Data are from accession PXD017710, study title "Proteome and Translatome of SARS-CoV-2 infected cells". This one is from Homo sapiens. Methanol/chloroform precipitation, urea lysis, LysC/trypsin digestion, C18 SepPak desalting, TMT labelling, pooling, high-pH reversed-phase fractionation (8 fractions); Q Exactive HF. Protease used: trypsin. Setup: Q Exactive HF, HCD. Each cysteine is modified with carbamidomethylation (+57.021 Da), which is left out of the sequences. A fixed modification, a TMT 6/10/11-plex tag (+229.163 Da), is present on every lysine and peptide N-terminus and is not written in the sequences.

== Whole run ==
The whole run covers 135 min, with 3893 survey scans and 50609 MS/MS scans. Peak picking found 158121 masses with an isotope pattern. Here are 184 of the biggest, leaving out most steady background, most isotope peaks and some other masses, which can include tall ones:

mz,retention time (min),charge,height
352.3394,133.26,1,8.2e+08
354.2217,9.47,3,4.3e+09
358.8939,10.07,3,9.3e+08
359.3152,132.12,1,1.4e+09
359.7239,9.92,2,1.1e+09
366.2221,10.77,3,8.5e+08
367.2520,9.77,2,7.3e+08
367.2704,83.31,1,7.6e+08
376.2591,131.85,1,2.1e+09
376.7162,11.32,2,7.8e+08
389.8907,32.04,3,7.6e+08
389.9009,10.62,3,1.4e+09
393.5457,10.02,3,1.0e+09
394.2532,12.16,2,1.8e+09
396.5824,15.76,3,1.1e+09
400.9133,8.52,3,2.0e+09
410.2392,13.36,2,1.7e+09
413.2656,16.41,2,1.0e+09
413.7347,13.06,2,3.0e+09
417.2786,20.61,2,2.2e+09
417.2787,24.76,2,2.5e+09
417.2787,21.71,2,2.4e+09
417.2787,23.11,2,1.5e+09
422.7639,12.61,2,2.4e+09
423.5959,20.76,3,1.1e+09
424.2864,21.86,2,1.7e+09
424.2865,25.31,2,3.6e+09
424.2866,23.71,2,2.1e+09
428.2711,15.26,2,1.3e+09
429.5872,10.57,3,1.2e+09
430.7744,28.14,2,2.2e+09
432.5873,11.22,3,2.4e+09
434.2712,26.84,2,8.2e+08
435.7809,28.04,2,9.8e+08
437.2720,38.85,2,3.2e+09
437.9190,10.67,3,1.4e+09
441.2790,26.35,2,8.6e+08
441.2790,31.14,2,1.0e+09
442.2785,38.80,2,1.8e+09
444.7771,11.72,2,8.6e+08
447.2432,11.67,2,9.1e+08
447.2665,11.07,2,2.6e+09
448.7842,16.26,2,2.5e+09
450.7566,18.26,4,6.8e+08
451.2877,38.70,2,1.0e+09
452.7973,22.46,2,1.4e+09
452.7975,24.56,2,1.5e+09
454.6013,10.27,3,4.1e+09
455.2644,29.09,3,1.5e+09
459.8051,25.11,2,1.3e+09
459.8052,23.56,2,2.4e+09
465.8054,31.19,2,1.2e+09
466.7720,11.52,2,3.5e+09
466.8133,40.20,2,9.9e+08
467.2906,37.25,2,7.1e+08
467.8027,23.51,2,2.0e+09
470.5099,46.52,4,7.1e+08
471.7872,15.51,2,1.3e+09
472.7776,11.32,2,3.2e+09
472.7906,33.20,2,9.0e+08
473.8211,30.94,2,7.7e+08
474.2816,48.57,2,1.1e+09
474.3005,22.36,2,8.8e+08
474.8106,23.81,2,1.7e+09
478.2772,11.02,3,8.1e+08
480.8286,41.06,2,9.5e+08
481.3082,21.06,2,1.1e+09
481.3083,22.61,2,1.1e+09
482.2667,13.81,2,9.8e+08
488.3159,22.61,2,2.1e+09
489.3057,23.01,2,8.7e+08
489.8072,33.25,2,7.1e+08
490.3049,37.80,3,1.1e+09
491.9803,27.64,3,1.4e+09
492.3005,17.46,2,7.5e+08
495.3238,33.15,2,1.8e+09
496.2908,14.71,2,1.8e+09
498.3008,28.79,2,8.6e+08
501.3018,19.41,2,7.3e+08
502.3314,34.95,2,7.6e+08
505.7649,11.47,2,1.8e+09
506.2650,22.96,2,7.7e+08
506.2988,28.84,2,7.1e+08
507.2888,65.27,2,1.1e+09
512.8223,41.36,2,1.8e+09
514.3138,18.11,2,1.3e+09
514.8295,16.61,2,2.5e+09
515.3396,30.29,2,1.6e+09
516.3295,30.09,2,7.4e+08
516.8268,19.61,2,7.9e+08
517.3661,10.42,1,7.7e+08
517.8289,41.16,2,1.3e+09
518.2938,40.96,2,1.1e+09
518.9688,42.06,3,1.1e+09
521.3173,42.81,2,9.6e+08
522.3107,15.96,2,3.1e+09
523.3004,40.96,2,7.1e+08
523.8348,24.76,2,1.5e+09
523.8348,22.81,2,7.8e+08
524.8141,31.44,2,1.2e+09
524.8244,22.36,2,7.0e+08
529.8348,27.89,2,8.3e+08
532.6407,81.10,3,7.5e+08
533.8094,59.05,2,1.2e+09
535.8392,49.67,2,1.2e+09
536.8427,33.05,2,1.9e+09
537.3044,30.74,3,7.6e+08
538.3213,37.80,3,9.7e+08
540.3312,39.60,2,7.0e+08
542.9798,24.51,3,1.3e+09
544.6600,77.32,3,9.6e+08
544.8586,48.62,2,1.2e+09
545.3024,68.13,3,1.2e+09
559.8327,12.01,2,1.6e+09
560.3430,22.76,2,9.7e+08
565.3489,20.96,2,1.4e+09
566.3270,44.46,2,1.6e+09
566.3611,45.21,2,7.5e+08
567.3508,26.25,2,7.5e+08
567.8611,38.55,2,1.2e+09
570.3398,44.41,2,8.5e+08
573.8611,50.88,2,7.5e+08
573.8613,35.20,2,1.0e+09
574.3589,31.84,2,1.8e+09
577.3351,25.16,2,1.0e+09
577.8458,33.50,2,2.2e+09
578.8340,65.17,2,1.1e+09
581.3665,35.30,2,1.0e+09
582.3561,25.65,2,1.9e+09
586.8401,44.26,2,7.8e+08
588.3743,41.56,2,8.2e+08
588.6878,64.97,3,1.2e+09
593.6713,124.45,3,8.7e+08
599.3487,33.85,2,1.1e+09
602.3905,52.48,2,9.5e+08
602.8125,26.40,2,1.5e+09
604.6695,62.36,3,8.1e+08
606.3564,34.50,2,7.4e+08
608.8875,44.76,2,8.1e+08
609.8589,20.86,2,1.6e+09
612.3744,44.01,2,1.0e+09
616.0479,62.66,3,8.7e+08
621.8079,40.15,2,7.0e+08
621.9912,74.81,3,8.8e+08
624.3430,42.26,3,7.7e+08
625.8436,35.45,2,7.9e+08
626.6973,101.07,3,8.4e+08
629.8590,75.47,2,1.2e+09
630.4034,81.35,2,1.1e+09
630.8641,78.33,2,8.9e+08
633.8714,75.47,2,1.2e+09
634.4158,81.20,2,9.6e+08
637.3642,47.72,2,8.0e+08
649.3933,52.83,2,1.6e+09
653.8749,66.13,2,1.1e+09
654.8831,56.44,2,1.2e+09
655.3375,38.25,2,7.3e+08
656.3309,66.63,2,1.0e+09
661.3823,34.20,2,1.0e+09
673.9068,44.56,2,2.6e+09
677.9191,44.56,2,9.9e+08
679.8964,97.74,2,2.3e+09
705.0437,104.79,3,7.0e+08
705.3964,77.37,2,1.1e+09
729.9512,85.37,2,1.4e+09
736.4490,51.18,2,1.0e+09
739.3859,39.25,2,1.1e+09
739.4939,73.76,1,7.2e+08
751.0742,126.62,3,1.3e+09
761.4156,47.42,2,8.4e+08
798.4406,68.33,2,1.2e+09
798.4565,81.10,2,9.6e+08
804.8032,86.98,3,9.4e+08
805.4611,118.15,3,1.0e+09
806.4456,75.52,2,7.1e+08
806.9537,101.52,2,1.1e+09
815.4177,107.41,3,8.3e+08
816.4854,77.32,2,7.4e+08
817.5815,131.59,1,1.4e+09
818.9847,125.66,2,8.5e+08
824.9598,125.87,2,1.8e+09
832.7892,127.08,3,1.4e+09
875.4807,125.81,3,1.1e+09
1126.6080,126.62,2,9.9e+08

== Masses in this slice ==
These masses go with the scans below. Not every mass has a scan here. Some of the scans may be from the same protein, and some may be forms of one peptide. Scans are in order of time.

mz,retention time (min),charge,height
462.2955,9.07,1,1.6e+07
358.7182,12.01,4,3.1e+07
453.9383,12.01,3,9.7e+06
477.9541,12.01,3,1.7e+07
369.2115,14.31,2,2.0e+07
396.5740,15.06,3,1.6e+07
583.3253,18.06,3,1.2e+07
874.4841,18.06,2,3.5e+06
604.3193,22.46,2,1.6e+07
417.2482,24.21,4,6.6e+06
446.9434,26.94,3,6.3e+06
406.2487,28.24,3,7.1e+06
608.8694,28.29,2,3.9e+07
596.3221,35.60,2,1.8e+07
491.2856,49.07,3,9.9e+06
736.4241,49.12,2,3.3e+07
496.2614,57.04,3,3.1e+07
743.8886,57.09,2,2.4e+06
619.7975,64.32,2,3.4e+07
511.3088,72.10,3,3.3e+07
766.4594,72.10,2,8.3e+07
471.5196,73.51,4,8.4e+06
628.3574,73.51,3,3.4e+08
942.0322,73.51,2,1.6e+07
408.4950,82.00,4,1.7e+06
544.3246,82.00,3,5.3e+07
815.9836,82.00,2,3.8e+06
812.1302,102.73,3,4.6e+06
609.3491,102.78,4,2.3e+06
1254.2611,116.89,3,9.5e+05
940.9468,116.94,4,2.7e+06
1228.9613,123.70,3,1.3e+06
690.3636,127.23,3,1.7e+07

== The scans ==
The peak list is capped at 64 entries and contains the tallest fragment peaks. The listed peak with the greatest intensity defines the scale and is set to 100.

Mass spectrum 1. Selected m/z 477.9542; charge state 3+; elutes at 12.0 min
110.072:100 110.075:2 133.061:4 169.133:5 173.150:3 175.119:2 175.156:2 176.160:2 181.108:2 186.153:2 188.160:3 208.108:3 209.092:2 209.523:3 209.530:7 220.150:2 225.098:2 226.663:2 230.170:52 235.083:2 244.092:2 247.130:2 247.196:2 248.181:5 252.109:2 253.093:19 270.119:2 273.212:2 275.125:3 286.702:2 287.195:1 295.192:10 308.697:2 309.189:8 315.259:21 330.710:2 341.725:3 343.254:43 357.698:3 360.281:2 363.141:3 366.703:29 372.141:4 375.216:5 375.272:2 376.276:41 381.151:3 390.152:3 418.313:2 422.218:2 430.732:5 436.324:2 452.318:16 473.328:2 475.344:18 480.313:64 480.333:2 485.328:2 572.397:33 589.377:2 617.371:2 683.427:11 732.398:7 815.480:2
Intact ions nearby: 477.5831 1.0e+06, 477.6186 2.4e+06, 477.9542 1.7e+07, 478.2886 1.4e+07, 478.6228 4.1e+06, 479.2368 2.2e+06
What each peak is:
* 376.276 = y_1 +K
* 475.344 = y_2 +V
* 572.397 = y_3 +P
* 286.702 = y_3^2+
* 815.480 = y_5 +DQ
* 343.254 = b_1 +I
* 480.313 = b_2 +H
* 617.371 = b_3 +H
* 309.189 = b_3^2+
* 732.398 = b_4 +D
* 366.703 = b_4^2+
* 430.732 = b_5^2+ +Q
* 683.427 = y_4-NH3
* 357.698 = b_4-H2O^2+
* 422.218 = b_5-NH3^2+
* 315.259 = a_1
* 452.318 = a_2
* 589.377 = a_3
* 225.098 = internal HD-CO
* 244.092 = internal DQ
* 247.130 = internal HH-CO
* 253.093 = internal HD
* 275.125 = internal HH
* 381.151 = internal HDQ
* 390.152 = internal HHD
* 110.072 = immonium H
* 230.170 = tag ion
Top hit: IHHDQPVK - 99%
Source protein: UDP-glucuronosyltransferase 2A3 (UGT2A3, Q6UWM9) (or a close relative)

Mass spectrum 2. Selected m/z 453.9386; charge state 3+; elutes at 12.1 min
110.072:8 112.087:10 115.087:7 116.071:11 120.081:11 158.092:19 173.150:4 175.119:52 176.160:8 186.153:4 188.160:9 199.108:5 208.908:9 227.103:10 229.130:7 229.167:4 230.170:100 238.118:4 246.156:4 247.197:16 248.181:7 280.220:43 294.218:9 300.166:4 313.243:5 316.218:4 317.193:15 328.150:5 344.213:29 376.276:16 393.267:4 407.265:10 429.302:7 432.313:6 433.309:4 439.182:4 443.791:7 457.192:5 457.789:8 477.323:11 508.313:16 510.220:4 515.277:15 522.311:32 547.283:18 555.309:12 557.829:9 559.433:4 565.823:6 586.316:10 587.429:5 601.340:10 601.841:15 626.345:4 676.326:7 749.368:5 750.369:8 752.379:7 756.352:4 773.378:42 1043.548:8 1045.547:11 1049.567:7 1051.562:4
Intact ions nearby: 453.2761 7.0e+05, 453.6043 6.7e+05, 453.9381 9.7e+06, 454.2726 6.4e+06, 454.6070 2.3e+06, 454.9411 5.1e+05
What each peak is:
* 175.119 = y_1 +R
* 246.156 = y_2 +A
* 317.193 = y_3 +A
* 547.283 = y_5 +TE
* 676.326 = y_6 +E
* 773.378 = y_7 +P
* 587.429 = b_1 +K
* 294.218 = b_1^2+
* 407.265 = b_3^2+ +PE
* 457.789 = b_4^2+ +T
* 522.311 = b_5^2+ +E
* 557.829 = b_6^2+ +A
* 158.092 = y_1-NH3
* 229.130 = y_2-NH3
* 300.166 = y_3-NH3
* 756.352 = y_7-NH3
* 559.433 = a_1
* 328.150 = internal PET
* 457.192 = internal PETE
* 112.087 = immonium R-NH3
* 230.170 = tag ion
Top hit: KPETEAAR - 99%
Source protein: WD repeat-containing protein 5 (WDR5, P61964)

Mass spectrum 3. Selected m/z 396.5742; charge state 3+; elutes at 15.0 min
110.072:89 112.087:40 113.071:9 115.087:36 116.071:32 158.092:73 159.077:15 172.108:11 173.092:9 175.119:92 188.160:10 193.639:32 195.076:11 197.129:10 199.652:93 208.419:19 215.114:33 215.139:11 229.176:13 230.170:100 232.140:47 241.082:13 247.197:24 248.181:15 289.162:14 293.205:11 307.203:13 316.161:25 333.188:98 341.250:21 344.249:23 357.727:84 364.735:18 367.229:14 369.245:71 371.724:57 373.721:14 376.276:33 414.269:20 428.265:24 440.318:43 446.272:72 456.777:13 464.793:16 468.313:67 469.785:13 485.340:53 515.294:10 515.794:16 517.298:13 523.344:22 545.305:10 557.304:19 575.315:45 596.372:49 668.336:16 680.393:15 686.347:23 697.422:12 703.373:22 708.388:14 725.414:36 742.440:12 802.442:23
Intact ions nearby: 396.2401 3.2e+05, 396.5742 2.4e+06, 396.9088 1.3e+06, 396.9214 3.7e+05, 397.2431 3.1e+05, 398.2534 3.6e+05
What each peak is:
* 175.119 = y_1 +R
* 232.140 = y_2 +G
* 333.188 = y_3 +T
* 446.272 = y_4 +L
* 575.315 = y_5 +E
* 703.373 = y_6 +Q
* 802.442 = y_7 +V
* 193.639 = b_1^2+ +R
* 485.340 = b_2 +V
* 307.203 = b_3^2+ +Q
* 742.440 = b_4 +E
* 371.724 = b_4^2+
* 428.265 = b_5^2+ +L
* 158.092 = y_1-NH3
* 215.114 = y_2-NH3
* 316.161 = y_3-NH3
* 557.304 = y_5-H2O
* 686.347 = y_6-NH3
* 468.313 = b_2-NH3
* 596.372 = b_3-NH3
* 725.414 = b_4-NH3
* 469.785 = b_6-H2O^2+
* 159.077 = internal TG
* 197.129 = internal LT-H2O
* 215.139 = internal LT
* 112.087 = immonium R-NH3
* 230.170 = tag ion
Top hit: RVQELTGR - 99%
Source protein: UDP-glucose 4-epimerase (GALE, Q14376)

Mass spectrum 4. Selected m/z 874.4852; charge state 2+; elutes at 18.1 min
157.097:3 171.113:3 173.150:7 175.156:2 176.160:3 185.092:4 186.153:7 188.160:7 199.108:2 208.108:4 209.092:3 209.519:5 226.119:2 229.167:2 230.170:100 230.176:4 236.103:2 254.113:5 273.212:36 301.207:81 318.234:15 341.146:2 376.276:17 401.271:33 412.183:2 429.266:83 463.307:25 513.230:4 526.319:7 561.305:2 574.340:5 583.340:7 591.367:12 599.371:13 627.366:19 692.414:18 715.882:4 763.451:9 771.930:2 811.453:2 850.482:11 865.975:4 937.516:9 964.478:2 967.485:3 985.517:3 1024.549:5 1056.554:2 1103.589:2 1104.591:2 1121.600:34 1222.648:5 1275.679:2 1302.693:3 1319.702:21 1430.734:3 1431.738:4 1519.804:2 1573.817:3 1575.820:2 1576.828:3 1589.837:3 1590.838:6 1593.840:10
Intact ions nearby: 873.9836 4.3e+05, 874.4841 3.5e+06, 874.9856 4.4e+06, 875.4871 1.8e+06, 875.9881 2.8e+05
What each peak is:
* 376.276 = y_1 +K
* 463.307 = y_2 +S
* 591.367 = y_3 +Q
* 692.414 = y_4 +T
* 763.451 = y_5 +A
* 850.482 = y_6 +S
* 937.516 = y_7 +S
* 1024.549 = y_8 +S
* 1121.600 = y_9 +P
* 561.305 = y_9^2+
* 1222.648 = y_10 +T
* 1319.702 = y_11 +P
* 301.207 = b_1 +A
* 429.266 = b_2 +Q
* 526.319 = b_3 +P
* 627.366 = b_4 +T
* 811.453 = b_6 +PS
* 985.517 = b_8 +SS
* 1056.554 = b_9 +A
* 574.340 = y_3-NH3
* 1103.589 = y_9-H2O
* 1430.734 = y_12-NH3
* 273.212 = a_1
* 401.271 = a_2
* 599.371 = a_4
* 865.975 = precursor-NH3^2+
* 157.097 = internal PS-CO
* 171.113 = internal PT-CO
* 185.092 = internal PS
* 199.108 = internal PT
* 226.119 = internal QP
* 230.170 = tag ion
* 1104.591 = y_9-H2O M+1
* 1431.738 = y_12-NH3 M+1
Top hit: AQPTPSSSATQSK - 99%
Source protein: WD repeat-containing protein 5 (WDR5, P61964)

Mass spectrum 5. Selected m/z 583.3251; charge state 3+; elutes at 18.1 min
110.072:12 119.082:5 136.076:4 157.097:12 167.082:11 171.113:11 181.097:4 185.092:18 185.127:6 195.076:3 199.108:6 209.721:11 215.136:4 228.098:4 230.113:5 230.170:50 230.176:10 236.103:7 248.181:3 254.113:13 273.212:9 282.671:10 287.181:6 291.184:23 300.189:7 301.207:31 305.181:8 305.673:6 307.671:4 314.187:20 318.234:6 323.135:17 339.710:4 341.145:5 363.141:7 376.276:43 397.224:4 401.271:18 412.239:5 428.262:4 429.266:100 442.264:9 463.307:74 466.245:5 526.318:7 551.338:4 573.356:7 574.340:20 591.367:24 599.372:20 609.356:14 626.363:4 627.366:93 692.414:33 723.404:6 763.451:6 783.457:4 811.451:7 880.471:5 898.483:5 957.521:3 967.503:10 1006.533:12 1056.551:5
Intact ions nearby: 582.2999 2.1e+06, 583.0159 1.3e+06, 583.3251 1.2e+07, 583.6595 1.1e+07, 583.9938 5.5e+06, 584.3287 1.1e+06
Same neutral mass as scan 4, in a different charge state and at about the same time. Recurring here: scan 4's b_4, b_6, b_9, y_1, y_2, y_3, y_4 and y_5.
What each peak is:
* 376.276 = y_1 +K
* 463.307 = y_2 +S
* 591.367 = y_3 +Q
* 692.414 = y_4 +T
* 763.451 = y_5 +A
* 301.207 = b_1 +A
* 429.266 = b_2 +Q
* 526.318 = b_3 +P
* 627.366 = b_4 +T
* 811.451 = b_6 +PS
* 898.483 = b_7 +S
* 1056.551 = b_9 +SA
* 573.356 = y_3-H2O
* 574.340 = y_3-NH3
* 287.181 = y_3-H2O^2+
* 1006.533 = y_8-H2O
* 412.239 = b_2-NH3
* 609.356 = b_4-H2O
* 880.471 = b_7-H2O
* 967.503 = b_8-H2O
* 273.212 = a_1
* 401.271 = a_2
* 599.372 = a_4
* 783.457 = a_6
* 157.097 = internal PS-CO
* 167.082 = internal PS-H2O
* 171.113 = internal PT-CO
* 181.097 = internal PT-H2O
* 185.092 = internal PS
* 199.108 = internal PT
* 230.113 = internal TQ
* 230.170 = tag ion
Top hit: AQPTPSSSATQSK - 99%
Source protein: WD repeat-containing protein 5 (WDR5, P61964)

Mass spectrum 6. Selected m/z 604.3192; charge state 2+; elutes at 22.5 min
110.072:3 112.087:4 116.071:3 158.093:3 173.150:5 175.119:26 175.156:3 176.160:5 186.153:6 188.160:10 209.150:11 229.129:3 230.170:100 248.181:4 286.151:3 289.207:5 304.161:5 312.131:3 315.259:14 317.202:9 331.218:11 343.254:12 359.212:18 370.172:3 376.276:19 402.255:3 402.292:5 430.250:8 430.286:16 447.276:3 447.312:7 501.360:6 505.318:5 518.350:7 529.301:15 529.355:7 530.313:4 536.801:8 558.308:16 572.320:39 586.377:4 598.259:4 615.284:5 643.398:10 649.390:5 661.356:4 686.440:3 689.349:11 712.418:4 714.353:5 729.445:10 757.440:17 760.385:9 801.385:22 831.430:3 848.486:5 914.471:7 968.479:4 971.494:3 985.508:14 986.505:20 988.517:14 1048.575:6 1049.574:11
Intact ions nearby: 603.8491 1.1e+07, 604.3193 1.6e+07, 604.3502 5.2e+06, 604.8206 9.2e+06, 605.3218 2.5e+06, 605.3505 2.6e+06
What each peak is:
* 175.119 = y_1 +R
* 304.161 = y_2 +E
* 343.254 = b_1 +I
* 430.286 = b_2 +S
* 529.355 = b_3 +V
* 586.377 = b_4 +G
* 643.398 = b_5 +G
* 757.440 = b_6 +N
* 158.093 = y_1-NH3
* 286.151 = y_2-H2O
* 615.284 = y_6-CH4SO
* 714.353 = y_7-CH4SO
* 801.385 = y_8-CH4SO
* 315.259 = a_1
* 402.292 = a_2
* 501.360 = a_3
* 729.445 = a_6
* 572.320 = precursor-CH4SO^2+
* 112.087 = immonium R-NH3
* 230.170 = tag ion
Top hit: ISVGGNM[Oxidation]ER - 99%
Source protein: UDP-glucuronosyltransferase 2A3 (UGT2A3, Q6UWM9)
Probable co-eluting peptide: EAQMAAK, 2+, precursor 603.85. Ions: y_1 376.276, b_2 430.250, y_2 447.312, y_3 518.350, b_3 558.308, y_4 649.390, b_4 689.349, b_5 760.385, y_6 848.486

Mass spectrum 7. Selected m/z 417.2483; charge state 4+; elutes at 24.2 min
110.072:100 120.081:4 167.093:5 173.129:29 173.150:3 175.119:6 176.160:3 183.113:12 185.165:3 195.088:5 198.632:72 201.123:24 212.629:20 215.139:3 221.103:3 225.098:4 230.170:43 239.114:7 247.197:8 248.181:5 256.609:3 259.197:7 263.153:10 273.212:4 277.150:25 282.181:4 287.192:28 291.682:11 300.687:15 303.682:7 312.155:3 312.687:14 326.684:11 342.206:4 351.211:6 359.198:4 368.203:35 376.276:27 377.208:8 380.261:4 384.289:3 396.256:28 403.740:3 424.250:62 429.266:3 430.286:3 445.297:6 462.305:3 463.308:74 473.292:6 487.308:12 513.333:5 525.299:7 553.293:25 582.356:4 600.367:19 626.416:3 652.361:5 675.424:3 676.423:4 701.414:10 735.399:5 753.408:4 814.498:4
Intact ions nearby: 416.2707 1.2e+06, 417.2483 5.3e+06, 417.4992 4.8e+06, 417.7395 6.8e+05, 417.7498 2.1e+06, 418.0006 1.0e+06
What each peak is:
* 376.276 = y_1 +K
* 463.308 = y_2 +S
* 600.367 = y_3 +H
* 300.687 = y_3^2+
* 701.414 = y_4 +T
* 351.211 = y_4^2+
* 814.498 = y_5 +L
* 287.192 = b_1 +G
* 424.250 = b_2 +H
* 212.629 = b_2^2+
* 553.293 = b_3 +E
* 277.150 = b_3^2+
* 652.361 = b_4 +V
* 326.684 = b_4^2+
* 753.408 = b_5 +T
* 377.208 = b_5^2+
* 445.297 = y_2-H2O
* 582.356 = y_3-H2O
* 291.682 = y_3-H2O^2+
* 342.206 = y_4-H2O^2+
* 735.399 = b_5-H2O
* 368.203 = b_5-H2O^2+
* 259.197 = a_1
* 396.256 = a_2
* 525.299 = a_3
* 173.129 = internal VT-CO
* 183.113 = internal VT-H2O
* 201.123 = internal VT
* 215.139 = internal LT
* 221.103 = internal TH-H2O
* 225.098 = internal HS
* 239.114 = internal TH
* 110.072 = immonium H
* 230.170 = tag ion
Top hit: GHEVTVLTHSK - 99%
Source protein: UDP-glucuronosyltransferase 2A3 (UGT2A3, Q6UWM9)

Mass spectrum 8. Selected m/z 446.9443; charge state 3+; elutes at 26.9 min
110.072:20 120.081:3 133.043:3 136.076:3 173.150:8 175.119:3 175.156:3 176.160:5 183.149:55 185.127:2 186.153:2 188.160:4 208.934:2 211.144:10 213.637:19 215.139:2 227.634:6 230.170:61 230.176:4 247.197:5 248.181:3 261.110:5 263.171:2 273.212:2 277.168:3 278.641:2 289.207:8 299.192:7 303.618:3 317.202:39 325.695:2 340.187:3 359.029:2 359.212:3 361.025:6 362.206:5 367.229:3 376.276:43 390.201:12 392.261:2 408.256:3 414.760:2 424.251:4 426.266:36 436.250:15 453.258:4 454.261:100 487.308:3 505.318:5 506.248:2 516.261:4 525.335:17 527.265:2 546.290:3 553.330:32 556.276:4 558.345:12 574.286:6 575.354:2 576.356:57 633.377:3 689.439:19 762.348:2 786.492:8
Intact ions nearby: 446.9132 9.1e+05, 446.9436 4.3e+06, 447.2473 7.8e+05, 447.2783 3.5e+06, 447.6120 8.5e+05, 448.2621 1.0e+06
What each peak is:
* 376.276 = y_1 +K
* 576.356 = y_3 +EA
* 689.439 = y_4 +I
* 786.492 = y_5 +P
* 317.202 = b_1 +S
* 454.261 = b_2 +H
* 227.634 = b_2^2+
* 553.330 = b_3 +V
* 277.168 = b_3^2+
* 325.695 = b_4^2+ +P
* 558.345 = y_3-H2O
* 436.250 = b_2-H2O
* 289.207 = a_1
* 426.266 = a_2
* 525.335 = a_3
* 183.149 = internal PI-CO
* 211.144 = internal PI
* 340.187 = internal PIE
* 110.072 = immonium H
* 230.170 = tag ion
Top hit: SHVPIEAK - 90%; else SHVPIAEK - 10%
The peaks leave doubt about the order of one residue pair.
Source protein: Protein mono-ADP-ribosyltransferase PARP4 (PARP4, Q9UKK3)

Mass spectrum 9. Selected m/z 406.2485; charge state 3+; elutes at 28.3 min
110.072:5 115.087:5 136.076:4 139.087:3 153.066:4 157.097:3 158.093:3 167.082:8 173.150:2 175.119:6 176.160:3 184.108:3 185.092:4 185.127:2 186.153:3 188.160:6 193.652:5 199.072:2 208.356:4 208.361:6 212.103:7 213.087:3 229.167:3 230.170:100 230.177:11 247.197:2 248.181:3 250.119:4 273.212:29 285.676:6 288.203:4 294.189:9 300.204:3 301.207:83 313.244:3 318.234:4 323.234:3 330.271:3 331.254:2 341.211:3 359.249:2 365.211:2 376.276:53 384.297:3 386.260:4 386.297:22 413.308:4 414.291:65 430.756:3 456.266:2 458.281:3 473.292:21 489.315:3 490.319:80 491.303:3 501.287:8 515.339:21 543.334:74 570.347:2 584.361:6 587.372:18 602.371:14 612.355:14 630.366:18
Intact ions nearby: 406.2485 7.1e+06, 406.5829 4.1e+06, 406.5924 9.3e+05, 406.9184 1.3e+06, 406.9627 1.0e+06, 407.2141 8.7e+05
What each peak is:
* 376.276 = y_1 +K
* 490.319 = y_2 +N
* 587.372 = y_3 +P
* 294.189 = y_3^2+
* 301.207 = b_1 +A
* 414.291 = b_2 +I
* 543.334 = b_3 +E
* 630.366 = b_4 +S
* 359.249 = y_1-NH3
* 473.292 = y_2-NH3
* 570.347 = y_3-NH3
* 285.676 = y_3-NH3^2+
* 612.355 = b_4-H2O
* 273.212 = a_1
* 386.297 = a_2
* 515.339 = a_3
* 602.371 = a_4
* 157.097 = internal SP-CO
* 167.082 = internal SP-H2O
* 184.108 = internal PN-CO
* 185.092 = internal SP
* 212.103 = internal PN
* 230.170 = tag ion
Top hit: AIESPNK - 99%
Source protein: Receptor expression-enhancing protein 5 (REEP5, Q00765)

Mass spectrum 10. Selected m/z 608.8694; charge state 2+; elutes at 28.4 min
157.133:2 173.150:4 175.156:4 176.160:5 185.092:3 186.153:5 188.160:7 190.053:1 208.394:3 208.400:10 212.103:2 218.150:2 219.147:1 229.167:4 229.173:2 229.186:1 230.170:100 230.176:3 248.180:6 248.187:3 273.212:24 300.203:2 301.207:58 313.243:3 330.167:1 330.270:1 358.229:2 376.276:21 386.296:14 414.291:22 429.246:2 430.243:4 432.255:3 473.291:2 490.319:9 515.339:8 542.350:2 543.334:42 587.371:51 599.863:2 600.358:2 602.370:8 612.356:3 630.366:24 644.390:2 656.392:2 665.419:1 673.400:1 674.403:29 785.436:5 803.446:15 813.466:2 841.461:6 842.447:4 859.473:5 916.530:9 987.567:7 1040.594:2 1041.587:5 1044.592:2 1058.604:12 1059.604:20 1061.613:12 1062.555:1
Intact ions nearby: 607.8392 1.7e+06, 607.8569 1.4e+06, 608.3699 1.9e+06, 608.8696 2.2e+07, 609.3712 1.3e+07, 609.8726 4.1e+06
The same neutral mass as scan 9, at another charge and at about the same time. Recurring here: that scan's b_1, b_2, b_3, b_4, y_1, y_2 and y_3.
What each peak is:
* 376.276 = y_1 +K
* 490.319 = y_2 +N
* 587.371 = y_3 +P
* 674.403 = y_4 +S
* 803.446 = y_5 +E
* 916.530 = y_6 +I
* 301.207 = b_1 +A
* 414.291 = b_2 +I
* 543.334 = b_3 +E
* 630.366 = b_4 +S
* 841.461 = b_6 +PN
* 473.291 = y_2-NH3
* 656.392 = y_4-H2O
* 785.436 = y_5-H2O
* 612.356 = b_4-H2O
* 273.212 = a_1
* 386.296 = a_2
* 515.339 = a_3
* 602.370 = a_4
* 813.466 = a_6
* 599.863 = precursor-H2O^2+
* 600.358 = precursor-NH3^2+
* 185.092 = internal SP
* 212.103 = internal PN
* 330.167 = internal IES
* 230.170 = tag ion
Top hit: AIESPNK - 99%
Source protein: Receptor expression-enhancing protein 5 (REEP5, Q00765)

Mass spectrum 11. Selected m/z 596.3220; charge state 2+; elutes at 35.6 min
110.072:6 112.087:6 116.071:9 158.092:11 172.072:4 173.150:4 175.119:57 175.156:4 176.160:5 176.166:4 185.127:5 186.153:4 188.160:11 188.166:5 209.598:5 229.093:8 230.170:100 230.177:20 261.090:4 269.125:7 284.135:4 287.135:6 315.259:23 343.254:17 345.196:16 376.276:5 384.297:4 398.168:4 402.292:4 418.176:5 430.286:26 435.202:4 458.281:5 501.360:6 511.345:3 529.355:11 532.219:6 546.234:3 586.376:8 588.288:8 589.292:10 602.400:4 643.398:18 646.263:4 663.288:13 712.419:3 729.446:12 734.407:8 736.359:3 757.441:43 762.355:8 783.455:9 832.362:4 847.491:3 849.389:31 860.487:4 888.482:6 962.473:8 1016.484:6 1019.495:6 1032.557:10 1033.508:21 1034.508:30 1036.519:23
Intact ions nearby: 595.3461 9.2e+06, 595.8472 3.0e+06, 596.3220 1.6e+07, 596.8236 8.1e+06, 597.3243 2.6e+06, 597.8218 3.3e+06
Relative to scan 6, this peptide measures about 15.99 Da lighter. Shared peaks include that scan's b_1, b_2, b_3, b_4, b_5, b_6 and y_1.
What each peak is:
* 175.119 = y_1 +R
* 435.202 = y_3 +ME
* 663.288 = y_6 +GGN
* 762.355 = y_7 +V
* 849.389 = y_8 +S
* 343.254 = b_1 +I
* 430.286 = b_2 +S
* 529.355 = b_3 +V
* 586.376 = b_4 +G
* 643.398 = b_5 +G
* 757.441 = b_6 +N
* 888.482 = b_7 +M
* 158.092 = y_1-NH3
* 287.135 = y_2-NH3
* 418.176 = y_3-NH3
* 532.219 = y_4-NH3
* 646.263 = y_6-NH3
* 832.362 = y_8-NH3
* 511.345 = b_3-H2O
* 315.259 = a_1
* 402.292 = a_2
* 501.360 = a_3
* 729.446 = a_6
* 860.487 = a_7
* 172.072 = internal GN
* 229.093 = internal GGN
* 261.090 = internal ME
* 112.087 = immonium R-NH3
* 230.170 = tag ion
Top hit: ISVGGNMER - 99%
Source protein: UDP-glucuronosyltransferase 2A3 (UGT2A3, Q6UWM9)

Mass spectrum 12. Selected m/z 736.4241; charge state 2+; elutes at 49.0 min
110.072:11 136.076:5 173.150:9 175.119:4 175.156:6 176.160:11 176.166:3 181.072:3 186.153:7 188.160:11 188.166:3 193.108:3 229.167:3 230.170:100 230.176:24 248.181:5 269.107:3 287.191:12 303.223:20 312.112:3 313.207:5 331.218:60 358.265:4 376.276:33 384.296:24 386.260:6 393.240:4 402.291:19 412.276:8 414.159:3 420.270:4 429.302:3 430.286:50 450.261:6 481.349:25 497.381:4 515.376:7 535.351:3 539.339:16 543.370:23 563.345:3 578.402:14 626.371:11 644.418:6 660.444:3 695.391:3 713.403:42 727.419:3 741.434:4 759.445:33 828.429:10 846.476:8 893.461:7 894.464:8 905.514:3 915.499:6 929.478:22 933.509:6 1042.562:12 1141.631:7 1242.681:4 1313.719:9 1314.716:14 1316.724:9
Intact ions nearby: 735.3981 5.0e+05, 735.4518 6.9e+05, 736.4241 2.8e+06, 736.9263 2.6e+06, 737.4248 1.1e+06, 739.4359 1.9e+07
What each peak is:
* 376.276 = y_1 +K
* 539.339 = y_2 +Y
* 626.371 = y_3 +S
* 713.403 = y_4 +S
* 828.429 = y_5 +D
* 929.478 = y_6 +T
* 1042.562 = y_7 +I
* 1141.631 = y_8 +V
* 331.218 = b_1 +T
* 430.286 = b_2 +V
* 543.370 = b_3 +I
* 644.418 = b_4 +T
* 759.445 = b_5 +D
* 846.476 = b_6 +S
* 933.509 = b_7 +S
* 358.265 = y_1-H2O
* 695.391 = y_4-H2O
* 412.276 = b_2-H2O
* 741.434 = b_5-H2O
* 915.499 = b_7-H2O
* 303.223 = a_1
* 402.291 = a_2
* 515.376 = a_3
* 905.514 = a_7
* 727.419 = precursor-H2O^2+
* 136.076 = immonium Y
* 230.170 = tag ion
Top hit: TVITDSSYK - 99%
Source protein: UDP-glucuronosyltransferase 2A3 (UGT2A3, Q6UWM9)

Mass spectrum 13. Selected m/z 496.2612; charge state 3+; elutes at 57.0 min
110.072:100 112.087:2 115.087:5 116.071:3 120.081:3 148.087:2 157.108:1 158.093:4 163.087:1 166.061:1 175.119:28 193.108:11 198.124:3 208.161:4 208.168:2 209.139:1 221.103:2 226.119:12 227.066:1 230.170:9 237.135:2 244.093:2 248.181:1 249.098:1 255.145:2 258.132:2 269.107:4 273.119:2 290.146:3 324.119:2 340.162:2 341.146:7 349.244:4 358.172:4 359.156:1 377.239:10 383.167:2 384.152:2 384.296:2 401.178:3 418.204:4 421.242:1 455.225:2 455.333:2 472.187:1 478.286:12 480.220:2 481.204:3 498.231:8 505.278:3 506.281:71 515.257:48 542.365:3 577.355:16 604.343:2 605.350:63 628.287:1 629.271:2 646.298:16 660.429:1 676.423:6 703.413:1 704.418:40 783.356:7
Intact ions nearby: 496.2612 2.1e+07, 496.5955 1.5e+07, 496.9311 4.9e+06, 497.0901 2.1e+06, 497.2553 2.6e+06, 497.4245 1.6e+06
What each peak is:
* 175.119 = y_1 +R
* 290.146 = y_2 +D
* 418.204 = y_3 +Q
* 515.257 = y_4 +P
* 258.132 = y_4^2+
* 646.298 = y_5 +M
* 783.356 = y_6 +H
* 377.239 = b_1 +F
* 506.281 = b_2 +E
* 605.350 = b_3 +V
* 704.418 = b_4 +V
* 421.242 = b_5^2+ +H
* 157.108 = y_1-H2O
* 158.093 = y_1-NH3
* 273.119 = y_2-NH3
* 401.178 = y_3-NH3
* 498.231 = y_4-NH3
* 628.287 = y_5-H2O
* 629.271 = y_5-NH3
* 349.244 = a_1
* 478.286 = a_2
* 577.355 = a_3
* 676.423 = a_4
* 198.124 = internal PQ-CO
* 209.139 = internal VH-CO
* 226.119 = internal PQ
* 237.135 = internal VH
* 244.093 = internal QD
* 269.107 = internal HM
* 341.146 = internal PQD
* 472.187 = internal MPQD
* 110.072 = immonium H
* 112.087 = immonium R-NH3
* 120.081 = immonium F
* 230.170 = tag ion
Top hit: FEVVHMPQDR - 99%
Source protein: UDP-glucuronosyltransferase 2A3 (UGT2A3, Q6UWM9)

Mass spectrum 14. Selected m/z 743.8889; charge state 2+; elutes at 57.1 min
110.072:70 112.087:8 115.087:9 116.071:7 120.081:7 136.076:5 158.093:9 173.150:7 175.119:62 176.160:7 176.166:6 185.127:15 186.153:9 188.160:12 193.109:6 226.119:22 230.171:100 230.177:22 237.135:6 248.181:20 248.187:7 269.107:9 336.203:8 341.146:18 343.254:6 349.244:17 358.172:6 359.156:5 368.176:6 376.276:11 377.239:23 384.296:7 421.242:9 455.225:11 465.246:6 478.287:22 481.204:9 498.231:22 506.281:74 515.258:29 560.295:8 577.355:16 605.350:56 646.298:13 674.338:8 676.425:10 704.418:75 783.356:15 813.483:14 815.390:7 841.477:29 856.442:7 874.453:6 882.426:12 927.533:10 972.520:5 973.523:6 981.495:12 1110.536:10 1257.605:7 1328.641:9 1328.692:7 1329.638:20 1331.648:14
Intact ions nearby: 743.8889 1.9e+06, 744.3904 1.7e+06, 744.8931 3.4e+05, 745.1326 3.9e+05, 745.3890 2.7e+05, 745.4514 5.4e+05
Same neutral mass as scan 13, at another charge and at about the same time. Recurring here: that scan's b_2, b_3, b_4, b_5^2+, y_1, y_4, y_5 and y_6.
What each peak is:
* 175.119 = y_1 +R
* 515.258 = y_4 +PQD
* 646.298 = y_5 +M
* 783.356 = y_6 +H
* 882.426 = y_7 +V
* 981.495 = y_8 +V
* 1110.536 = y_9 +E
* 377.239 = b_1 +F
* 506.281 = b_2 +E
* 605.350 = b_3 +V
* 704.418 = b_4 +V
* 841.477 = b_5 +H
* 421.242 = b_5^2+
* 972.520 = b_6 +M
* 158.093 = y_1-NH3
* 498.231 = y_4-NH3
* 349.244 = a_1
* 478.287 = a_2
* 577.355 = a_3
* 676.425 = a_4
* 813.483 = a_5
* 226.119 = internal PQ
* 237.135 = internal VH
* 269.107 = internal HM
* 336.203 = internal VVH
* 341.146 = internal PQD
* 368.176 = internal VHM
* 465.246 = internal EVVH
* 110.072 = immonium H
* 112.087 = immonium R-NH3
* 120.081 = immonium F
* 230.171 = tag ion
* 973.523 = b_6 M+1
Top hit: FEVVHMPQDR - 99%
Source protein: UDP-glucuronosyltransferase 2A3 (UGT2A3, Q6UWM9)

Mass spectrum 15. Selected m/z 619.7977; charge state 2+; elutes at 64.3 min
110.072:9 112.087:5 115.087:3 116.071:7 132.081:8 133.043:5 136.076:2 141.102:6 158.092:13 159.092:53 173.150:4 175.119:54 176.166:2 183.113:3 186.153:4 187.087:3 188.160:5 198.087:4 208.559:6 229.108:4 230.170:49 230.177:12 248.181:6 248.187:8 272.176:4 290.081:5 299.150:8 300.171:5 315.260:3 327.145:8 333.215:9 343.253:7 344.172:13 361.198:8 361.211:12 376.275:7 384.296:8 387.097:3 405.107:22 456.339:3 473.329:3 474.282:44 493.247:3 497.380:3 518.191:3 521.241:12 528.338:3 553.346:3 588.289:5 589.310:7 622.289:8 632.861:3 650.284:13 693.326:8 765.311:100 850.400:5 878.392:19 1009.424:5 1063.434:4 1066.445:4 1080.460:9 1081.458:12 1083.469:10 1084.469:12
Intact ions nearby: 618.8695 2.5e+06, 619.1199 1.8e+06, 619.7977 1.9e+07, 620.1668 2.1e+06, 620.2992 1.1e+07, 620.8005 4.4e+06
What each peak is:
* 175.119 = y_1 +R
* 361.198 = y_2 +W
* 474.282 = y_3 +L
* 589.310 = y_4 +D
* 361.211 = b_1 +M
* 521.241 = b_2 +C
* 650.284 = b_3 +E
* 765.311 = b_4 +D
* 878.392 = b_5 +L
* 158.092 = y_1-NH3
* 344.172 = y_2-NH3
* 333.215 = a_1
* 493.247 = a_2
* 622.289 = a_3
* 850.400 = a_5
* 272.176 = internal LW-CO
* 290.081 = internal CE
* 300.171 = internal LW
* 387.097 = internal CED-H2O
* 405.107 = internal CED
* 518.191 = internal CEDL
* 112.087 = immonium R-NH3
* 133.043 = immonium C(cam)
* 159.092 = immonium W
* 230.170 = tag ion
Top hit: MCEDLWR - 99%
Source protein: UDP-glucose 4-epimerase (GALE, Q14376)

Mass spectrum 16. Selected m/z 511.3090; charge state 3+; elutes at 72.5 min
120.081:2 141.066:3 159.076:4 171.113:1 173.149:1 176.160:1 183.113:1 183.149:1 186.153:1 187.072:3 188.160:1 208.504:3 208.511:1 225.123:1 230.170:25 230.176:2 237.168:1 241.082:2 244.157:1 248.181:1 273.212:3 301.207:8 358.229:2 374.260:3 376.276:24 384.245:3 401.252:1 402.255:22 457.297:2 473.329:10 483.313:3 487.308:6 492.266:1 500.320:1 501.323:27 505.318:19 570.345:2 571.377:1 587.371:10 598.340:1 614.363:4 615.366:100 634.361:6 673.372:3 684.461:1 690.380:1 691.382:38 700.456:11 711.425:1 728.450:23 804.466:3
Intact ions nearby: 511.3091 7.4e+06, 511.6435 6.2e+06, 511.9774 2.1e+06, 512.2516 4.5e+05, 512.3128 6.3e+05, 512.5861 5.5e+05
What each peak is:
* 376.276 = y_1 +K
* 505.318 = y_2 +E
* 634.361 = y_3 +E
* 691.382 = y_4 +G
* 804.466 = y_5 +L
* 301.207 = b_1 +A
* 402.255 = b_2 +T
* 501.323 = b_3 +V
* 615.366 = b_4 +N
* 728.450 = b_5 +L
* 487.308 = y_2-H2O
* 244.157 = y_2-H2O^2+
* 673.372 = y_4-H2O
* 384.245 = b_2-H2O
* 483.313 = b_3-H2O
* 598.340 = b_4-NH3
* 711.425 = b_5-NH3
* 273.212 = a_1
* 374.260 = a_2
* 473.329 = a_3
* 587.371 = a_4
* 700.456 = a_5
* 159.076 = internal GE-CO
* 171.113 = internal LG
* 187.072 = internal GE
* 230.170 = tag ion
Top hit: ATVNLLGEEK - 99%
Source protein: Receptor expression-enhancing protein 5 (REEP5, Q00765)

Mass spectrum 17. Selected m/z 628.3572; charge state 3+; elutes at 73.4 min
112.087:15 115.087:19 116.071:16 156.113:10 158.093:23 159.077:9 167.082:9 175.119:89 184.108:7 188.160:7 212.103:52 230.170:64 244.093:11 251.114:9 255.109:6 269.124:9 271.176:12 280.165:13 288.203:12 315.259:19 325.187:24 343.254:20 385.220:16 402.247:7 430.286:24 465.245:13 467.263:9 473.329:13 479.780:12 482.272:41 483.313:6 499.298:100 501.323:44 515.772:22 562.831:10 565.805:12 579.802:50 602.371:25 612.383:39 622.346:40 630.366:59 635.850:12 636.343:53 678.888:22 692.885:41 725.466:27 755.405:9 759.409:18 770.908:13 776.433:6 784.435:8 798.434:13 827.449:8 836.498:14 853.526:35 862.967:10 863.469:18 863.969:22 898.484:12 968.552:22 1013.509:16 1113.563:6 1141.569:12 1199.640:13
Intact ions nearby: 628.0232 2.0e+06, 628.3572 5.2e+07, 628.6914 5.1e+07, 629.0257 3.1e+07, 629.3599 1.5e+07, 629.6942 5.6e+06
What each peak is:
* 175.119 = y_1 +R
* 288.203 = y_2 +L
* 402.247 = y_3 +N
* 499.298 = y_4 +P
* 612.383 = y_5 +L
* 725.466 = y_6 +L
* 853.526 = y_7 +Q
* 968.552 = y_8 +D
* 562.831 = y_9^2+ +R
* 770.908 = y_13^2+
* 343.254 = b_1 +L
* 430.286 = b_2 +S
* 501.323 = b_3 +A
* 630.366 = b_4 +E
* 759.409 = b_5 +E
* 515.772 = b_7^2+ +RD
* 579.802 = b_8^2+ +Q
* 636.343 = b_9^2+ +L
* 692.885 = b_10^2+ +L
* 798.434 = b_12^2+ +PN
* 158.093 = y_1-NH3
* 271.176 = y_2-NH3
* 385.220 = y_3-NH3
* 482.272 = y_4-NH3
* 836.498 = y_7-NH3
* 483.313 = b_3-H2O
* 898.484 = b_6-NH3
* 1013.509 = b_7-NH3
* 1141.569 = b_8-NH3
* 315.259 = a_1
* 473.329 = a_3
* 602.371 = a_4
* 159.077 = internal SA
* 184.108 = internal PN-CO
* 212.103 = internal PN
* 244.093 = internal DQ
* 325.187 = internal LPN
* 112.087 = immonium R-NH3
* 230.170 = tag ion
Top hit: LSAEERDQLLPNLR - 99%
Source protein: Pterin-4-alpha-carbinolamine dehydratase (PCBD1, P61457)

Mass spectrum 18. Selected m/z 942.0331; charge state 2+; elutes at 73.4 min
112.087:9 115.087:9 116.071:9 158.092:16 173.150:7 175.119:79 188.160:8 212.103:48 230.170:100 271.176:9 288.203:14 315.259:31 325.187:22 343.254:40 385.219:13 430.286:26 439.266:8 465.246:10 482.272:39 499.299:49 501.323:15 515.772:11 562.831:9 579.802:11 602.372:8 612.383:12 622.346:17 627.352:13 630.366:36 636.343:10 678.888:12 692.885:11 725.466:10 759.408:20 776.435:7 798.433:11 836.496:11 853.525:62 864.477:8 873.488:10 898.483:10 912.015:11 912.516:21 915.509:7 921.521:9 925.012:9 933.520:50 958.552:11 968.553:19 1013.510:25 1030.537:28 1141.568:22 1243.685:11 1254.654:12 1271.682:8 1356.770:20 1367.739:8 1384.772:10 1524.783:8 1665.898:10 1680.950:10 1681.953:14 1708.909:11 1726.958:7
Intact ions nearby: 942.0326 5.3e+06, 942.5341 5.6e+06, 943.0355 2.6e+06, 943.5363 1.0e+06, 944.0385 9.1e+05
The same neutral mass as scan 17, in a different charge state and at about the same time. Recurring here: scan 17's y_1, y_2, y_4, y_5, y_6, y_7, y_8 and y_9^2+.
What each peak is:
* 175.119 = y_1 +R
* 288.203 = y_2 +L
* 499.299 = y_4 +PN
* 612.383 = y_5 +L
* 725.466 = y_6 +L
* 853.525 = y_7 +Q
* 968.553 = y_8 +D
* 562.831 = y_9^2+ +R
* 627.352 = y_10^2+ +E
* 343.254 = b_1 +L
* 430.286 = b_2 +S
* 501.323 = b_3 +A
* 630.366 = b_4 +E
* 759.408 = b_5 +E
* 915.509 = b_6 +R
* 1030.537 = b_7 +D
* 515.772 = b_7^2+
* 579.802 = b_8^2+ +Q
* 1271.682 = b_9 +L
* 636.343 = b_9^2+
* 1384.772 = b_10 +L
* 692.885 = b_10^2+
* 798.433 = b_12^2+ +PN
* 158.092 = y_1-NH3
* 271.176 = y_2-NH3
* 385.219 = y_3-NH3
* 482.272 = y_4-NH3
* 836.496 = y_7-NH3
* 898.483 = b_6-NH3
* 1013.510 = b_7-NH3
* 1141.568 = b_8-NH3
* 1254.654 = b_9-NH3
* 1367.739 = b_10-NH3
* 315.259 = a_1
* 602.372 = a_4
* 1243.685 = a_9
* 1356.770 = a_10
* 933.520 = precursor-NH3^2+
* 212.103 = internal PN
* 325.187 = internal LPN
* 112.087 = immonium R-NH3
* 230.170 = tag ion
Top hit: LSAEERDQLLPNLR - 99%
Source protein: Pterin-4-alpha-carbinolamine dehydratase (PCBD1, P61457)

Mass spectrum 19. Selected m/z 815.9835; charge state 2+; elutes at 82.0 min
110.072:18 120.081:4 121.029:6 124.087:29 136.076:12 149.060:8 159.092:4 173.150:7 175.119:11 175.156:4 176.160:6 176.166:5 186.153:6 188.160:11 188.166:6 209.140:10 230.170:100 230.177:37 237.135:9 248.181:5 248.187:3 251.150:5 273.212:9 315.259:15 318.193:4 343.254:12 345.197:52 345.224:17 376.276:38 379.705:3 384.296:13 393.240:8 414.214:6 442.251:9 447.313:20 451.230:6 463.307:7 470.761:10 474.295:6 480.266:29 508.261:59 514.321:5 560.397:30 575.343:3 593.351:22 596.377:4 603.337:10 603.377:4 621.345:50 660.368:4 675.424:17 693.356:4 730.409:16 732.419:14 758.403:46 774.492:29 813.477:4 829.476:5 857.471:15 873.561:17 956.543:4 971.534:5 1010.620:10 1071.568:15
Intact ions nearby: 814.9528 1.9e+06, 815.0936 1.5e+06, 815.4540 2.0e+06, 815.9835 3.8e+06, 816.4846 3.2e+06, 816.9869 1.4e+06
What each peak is:
* 376.276 = y_1 +K
* 447.313 = y_2 +A
* 560.397 = y_3 +L
* 675.424 = y_4 +D
* 774.492 = y_5 +V
* 873.561 = y_6 +V
* 1010.620 = y_7 +H
* 345.197 = b_1 +D
* 508.261 = b_2 +Y
* 621.345 = b_3 +I
* 758.403 = b_4 +H
* 857.471 = b_5 +V
* 956.543 = b_6 +V
* 1071.568 = b_7 +D
* 603.337 = b_3-H2O
* 480.266 = a_2
* 593.351 = a_3
* 730.409 = a_4
* 829.476 = a_5
* 209.140 = internal HV-CO
* 237.135 = internal HV
* 251.150 = internal IH
* 414.214 = internal YIH
* 451.230 = internal HVVD
* 110.072 = immonium H
* 136.076 = immonium Y
* 230.170 = tag ion
Top hit: DYIHVVDLAK - 99%
Source protein: UDP-glucose 4-epimerase (GALE, Q14376)

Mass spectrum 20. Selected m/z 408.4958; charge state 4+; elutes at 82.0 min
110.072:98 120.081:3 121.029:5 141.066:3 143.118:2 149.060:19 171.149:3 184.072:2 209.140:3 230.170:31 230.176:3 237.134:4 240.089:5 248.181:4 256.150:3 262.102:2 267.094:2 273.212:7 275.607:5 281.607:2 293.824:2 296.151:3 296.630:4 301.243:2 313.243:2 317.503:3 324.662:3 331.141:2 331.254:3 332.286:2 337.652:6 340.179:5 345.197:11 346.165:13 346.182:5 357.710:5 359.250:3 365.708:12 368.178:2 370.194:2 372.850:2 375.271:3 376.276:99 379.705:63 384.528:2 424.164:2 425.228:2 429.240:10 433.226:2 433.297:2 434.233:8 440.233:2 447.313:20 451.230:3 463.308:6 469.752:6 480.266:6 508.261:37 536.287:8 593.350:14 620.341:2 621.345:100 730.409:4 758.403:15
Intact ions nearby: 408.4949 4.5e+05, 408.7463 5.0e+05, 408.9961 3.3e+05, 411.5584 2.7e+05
Same neutral mass as scan 19, at another charge and at about the same time. The peaks in common include scan 19's b_1, b_2, b_3, b_4, y_1 and y_2.
What each peak is:
* 376.276 = y_1 +K
* 447.313 = y_2 +A
* 345.197 = b_1 +D
* 508.261 = b_2 +Y
* 621.345 = b_3 +I
* 758.403 = b_4 +H
* 379.705 = b_4^2+
* 429.240 = b_5^2+ +V
* 536.287 = b_7^2+ +VD
* 359.250 = y_1-NH3
* 480.266 = a_2
* 593.350 = a_3
* 730.409 = a_4
* 209.140 = internal HV-CO
* 237.134 = internal HV
* 451.230 = internal HVVD
* 110.072 = immonium H
* 230.170 = tag ion
Top hit: DYIHVVDLAK - 99%
Source protein: UDP-glucose 4-epimerase (GALE, Q14376)

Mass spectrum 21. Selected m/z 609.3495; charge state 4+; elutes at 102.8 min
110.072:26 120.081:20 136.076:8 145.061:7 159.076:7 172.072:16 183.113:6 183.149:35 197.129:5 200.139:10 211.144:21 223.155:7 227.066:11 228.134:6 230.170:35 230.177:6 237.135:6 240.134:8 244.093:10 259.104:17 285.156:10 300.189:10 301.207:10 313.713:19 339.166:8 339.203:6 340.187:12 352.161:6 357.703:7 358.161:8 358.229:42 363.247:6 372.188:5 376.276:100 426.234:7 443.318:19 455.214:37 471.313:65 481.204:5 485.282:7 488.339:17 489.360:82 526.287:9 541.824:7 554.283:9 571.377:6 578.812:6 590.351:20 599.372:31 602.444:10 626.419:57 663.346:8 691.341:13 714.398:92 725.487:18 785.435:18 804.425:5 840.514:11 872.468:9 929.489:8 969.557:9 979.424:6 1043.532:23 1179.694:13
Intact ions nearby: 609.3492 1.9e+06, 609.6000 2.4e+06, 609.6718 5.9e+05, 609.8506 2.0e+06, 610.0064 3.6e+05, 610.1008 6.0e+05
What each peak is:
* 376.276 = y_1 +K
* 489.360 = y_2 +I
* 626.419 = y_3 +H
* 313.713 = y_3^2+
* 725.487 = y_4 +V
* 363.247 = y_4^2+
* 840.514 = y_5 +D
* 969.557 = y_6 +E
* 485.282 = y_6^2+
* 541.824 = y_7^2+ +L
* 1179.694 = y_8 +P
* 590.351 = y_8^2+
* 301.207 = b_1 +A
* 358.229 = b_2 +G
* 471.313 = b_3 +L
* 599.372 = b_4 +Q
* 714.398 = b_5 +D
* 785.435 = b_6 +A
* 872.468 = b_7 +S
* 929.489 = b_8 +G
* 1043.532 = b_9 +N
* 443.318 = a_3
* 571.377 = a_4
* 145.061 = internal SG
* 159.076 = internal AS
* 172.072 = internal GN
* 183.149 = internal PL-CO
* 197.129 = internal VP
* 200.139 = internal NL-CO
* 211.144 = internal PL
* 228.134 = internal NL
* 237.135 = internal VH
* 244.093 = internal QD
* 259.104 = internal SGN
* 285.156 = internal GNL
* 340.187 = internal PLE
* 352.161 = internal DVH
* 358.161 = internal LED
* 372.188 = internal SGNL
* 455.214 = internal PLED
* 481.204 = internal EDVH
* 554.283 = internal PLEDV
* 691.341 = internal PLEDVH
* 110.072 = immonium H
* 230.170 = tag ion
Top hit: AGLQDASGNLVPLEDVHIK - 99%
Source protein: Protein mono-ADP-ribosyltransferase PARP4 (PARP4, Q9UKK3)

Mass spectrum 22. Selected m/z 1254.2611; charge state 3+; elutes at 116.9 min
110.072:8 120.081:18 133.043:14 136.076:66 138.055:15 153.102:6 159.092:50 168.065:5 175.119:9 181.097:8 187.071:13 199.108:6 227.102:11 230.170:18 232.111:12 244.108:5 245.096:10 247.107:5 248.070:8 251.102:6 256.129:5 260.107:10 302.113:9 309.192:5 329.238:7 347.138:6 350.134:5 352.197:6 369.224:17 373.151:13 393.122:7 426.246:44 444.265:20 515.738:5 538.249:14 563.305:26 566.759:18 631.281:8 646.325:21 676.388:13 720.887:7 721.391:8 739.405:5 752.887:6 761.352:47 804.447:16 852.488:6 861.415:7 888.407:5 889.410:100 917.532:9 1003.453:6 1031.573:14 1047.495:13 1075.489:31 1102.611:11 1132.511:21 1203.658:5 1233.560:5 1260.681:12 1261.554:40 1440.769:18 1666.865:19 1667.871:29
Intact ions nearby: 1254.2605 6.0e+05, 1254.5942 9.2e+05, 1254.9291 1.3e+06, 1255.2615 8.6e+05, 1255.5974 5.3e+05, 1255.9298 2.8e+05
What each peak is:
* 175.119 = y_1 +R
* 369.224 = y_3 +PP
* 426.246 = y_4 +G
* 563.305 = y_5 +H
* 676.388 = y_6 +L
* 804.447 = y_7 +Q
* 917.532 = y_8 +I
* 1031.573 = y_9 +N
* 1102.611 = y_10 +A
* 1203.658 = y_11 +T
* 1260.681 = y_12 +G
* 752.887 = y_14^2+ +PM[Oxidation]
* 329.238 = b_1 +V
* 444.265 = b_2 +D
* 646.325 = b_4 +SD
* 761.352 = b_5 +D
* 889.410 = b_6 +Q
* 1075.489 = b_7 +W
* 1132.511 = b_8 +G
* 1261.554 = b_9 +E
* 352.197 = y_3-NH3
* 1440.769 = y_14-CH4SO
* 720.887 = y_14-CH4SO^2+
* 1666.865 = y_16-CH4SO
* 861.415 = a_6
* 1047.495 = a_7
* 1233.560 = a_9
* 187.071 = internal GE
* 199.108 = internal PE-CO
* 227.102 = internal PE
* 232.111 = internal CV-CO
* 244.108 = internal WG
* 245.096 = internal PM[Oxidation]
* 248.070 = internal SC
* 251.102 = internal YS
* 260.107 = internal CV
* 347.138 = internal SCV
* 350.134 = internal GEY
* 373.151 = internal WGE
* 110.072 = immonium H
* 120.081 = immonium F
* 133.043 = immonium C(cam)
* 136.076 = immonium Y
* 159.092 = immonium W
* 230.170 = tag ion
* 721.391 = y_14-CH4SO^2+ M+1
* 1667.871 = y_16-CH4SO M+1
Top hit: VDSDDQWGEYSCVFLPEPM[Oxidation]GTANIQLHGPPR - 99%
Source protein: Basigin (BSG, P35613)

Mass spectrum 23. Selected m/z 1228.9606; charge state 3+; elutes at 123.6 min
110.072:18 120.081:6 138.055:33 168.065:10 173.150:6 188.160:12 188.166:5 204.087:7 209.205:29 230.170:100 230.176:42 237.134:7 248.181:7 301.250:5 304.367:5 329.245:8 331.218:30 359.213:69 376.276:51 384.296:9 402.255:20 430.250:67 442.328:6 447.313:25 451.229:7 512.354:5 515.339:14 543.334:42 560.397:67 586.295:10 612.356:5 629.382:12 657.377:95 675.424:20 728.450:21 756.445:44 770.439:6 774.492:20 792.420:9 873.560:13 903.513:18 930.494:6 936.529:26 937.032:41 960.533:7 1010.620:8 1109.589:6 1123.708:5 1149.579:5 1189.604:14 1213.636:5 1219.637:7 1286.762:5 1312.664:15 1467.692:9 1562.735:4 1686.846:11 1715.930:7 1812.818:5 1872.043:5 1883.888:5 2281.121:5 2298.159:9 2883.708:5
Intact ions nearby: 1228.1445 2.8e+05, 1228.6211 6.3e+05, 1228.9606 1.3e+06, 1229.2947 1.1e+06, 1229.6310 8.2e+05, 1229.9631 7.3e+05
What each peak is:
* 376.276 = y_1 +K
* 447.313 = y_2 +A
* 560.397 = y_3 +L
* 675.424 = y_4 +D
* 774.492 = y_5 +V
* 873.560 = y_6 +V
* 1010.620 = y_7 +H
* 1123.708 = y_8 +I
* 1286.762 = y_9 +Y
* 1872.043 = y_15
* 936.529 = y_15^2+
* 359.213 = b_1 +E
* 430.250 = b_2 +A
* 543.334 = b_3 +L
* 657.377 = b_4 +N
* 756.445 = b_5 +V
* 903.513 = b_6 +F
* 960.533 = b_7 +G
* 1189.604 = b_9 +ND
* 1467.692 = b_11 +YD
* 1812.818 = b_14 +TED
* 1562.735 = b_26^2+
* 770.439 = y_11-H2O^2+
* 331.218 = a_1
* 402.255 = a_2
* 515.339 = a_3
* 629.382 = a_4
* 728.450 = a_5
* 237.134 = internal HV
* 451.229 = internal HVVD
* 110.072 = immonium H
* 120.081 = immonium F
* 230.170 = tag ion
* 937.032 = y_15^2+ M+1
Top hit: EALNVFGNDYDTEDGTGVRDYIHVVDLAK with an M+1 precursor - 99%
Source protein: UDP-glucose 4-epimerase (GALE, Q14376)

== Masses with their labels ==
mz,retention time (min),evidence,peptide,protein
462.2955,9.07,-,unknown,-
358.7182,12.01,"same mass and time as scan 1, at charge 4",IHHDQPVK,UGT2A3 (or a close relative)
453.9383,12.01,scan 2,KPETEAAR,WDR5
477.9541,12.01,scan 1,IHHDQPVK,UGT2A3 (or a close relative)
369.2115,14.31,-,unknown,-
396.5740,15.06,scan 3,RVQELTGR,GALE
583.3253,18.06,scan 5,AQPTPSSSATQSK,WDR5
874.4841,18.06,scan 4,AQPTPSSSATQSK,WDR5
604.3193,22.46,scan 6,ISVGGNM[Oxidation]ER,UGT2A3
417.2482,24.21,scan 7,GHEVTVLTHSK,UGT2A3
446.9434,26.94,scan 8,SHVPIEAK,PARP4
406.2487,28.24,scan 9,AIESPNK,REEP5
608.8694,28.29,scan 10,AIESPNK,REEP5
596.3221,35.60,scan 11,ISVGGNMER,UGT2A3
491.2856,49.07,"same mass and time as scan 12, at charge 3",TVITDSSYK,UGT2A3
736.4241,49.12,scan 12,TVITDSSYK,UGT2A3
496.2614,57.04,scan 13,FEVVHMPQDR,UGT2A3
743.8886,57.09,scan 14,FEVVHMPQDR,UGT2A3
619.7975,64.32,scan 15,MCEDLWR,GALE
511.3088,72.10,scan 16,ATVNLLGEEK,REEP5
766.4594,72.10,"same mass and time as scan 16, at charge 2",ATVNLLGEEK,REEP5
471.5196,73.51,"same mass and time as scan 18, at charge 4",LSAEERDQLLPNLR,PCBD1
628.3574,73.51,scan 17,LSAEERDQLLPNLR,PCBD1
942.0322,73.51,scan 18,LSAEERDQLLPNLR,PCBD1
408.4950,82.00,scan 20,DYIHVVDLAK,GALE
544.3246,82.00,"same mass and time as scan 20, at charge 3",DYIHVVDLAK,GALE
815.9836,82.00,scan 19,DYIHVVDLAK,GALE
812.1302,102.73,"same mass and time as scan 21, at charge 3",AGLQDASGNLVPLEDVHIK,PARP4
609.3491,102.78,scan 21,AGLQDASGNLVPLEDVHIK,PARP4
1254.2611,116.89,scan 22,VDSDDQWGEYSCVFLPEPM[Oxidation]GTANIQLHGPPR,BSG
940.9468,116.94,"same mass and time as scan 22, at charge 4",VDSDDQWGEYSCVFLPEPM[Oxidation]GTANIQLHGPPR,BSG
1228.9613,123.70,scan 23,EALNVFGNDYDTEDGTGVRDYIHVVDLAK with an M+1 precursor,GALE
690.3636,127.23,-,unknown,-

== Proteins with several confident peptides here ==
- Scans 1, 6, 7, 11, 12, 13 and 14: 5 peptides of UDP-glucuronosyltransferase 2A3 (UGT2A3, Q6UWM9). These scans cover residues 50-60, 74-83, 172-180, 429-437 and 446-453 of its 527 residues. 1 of the peptides could also come from a close relative.
- Scans 2, 4 and 5: 2 peptides of WD repeat-containing protein 5 (WDR5, P61964). These scans cover residues 7-27 of its 334 residues.
- Scans 3, 15, 19, 20 and 23: 4 peptides of UDP-glucose 4-epimerase (GALE, Q14376). These scans cover residues 51-58, 221-249 and 329-335 of its 348 residues.
- Scans 8 and 21: 2 peptides of Protein mono-ADP-ribosyltransferase PARP4 (PARP4, Q9UKK3). These scans cover residues 611-629 and 649-656 of its 1724 residues.
- Scans 9, 10 and 16: 2 peptides of Receptor expression-enhancing protein 5 (REEP5, Q00765). These scans cover residues 74-80 and 177-186 of its 189 residues.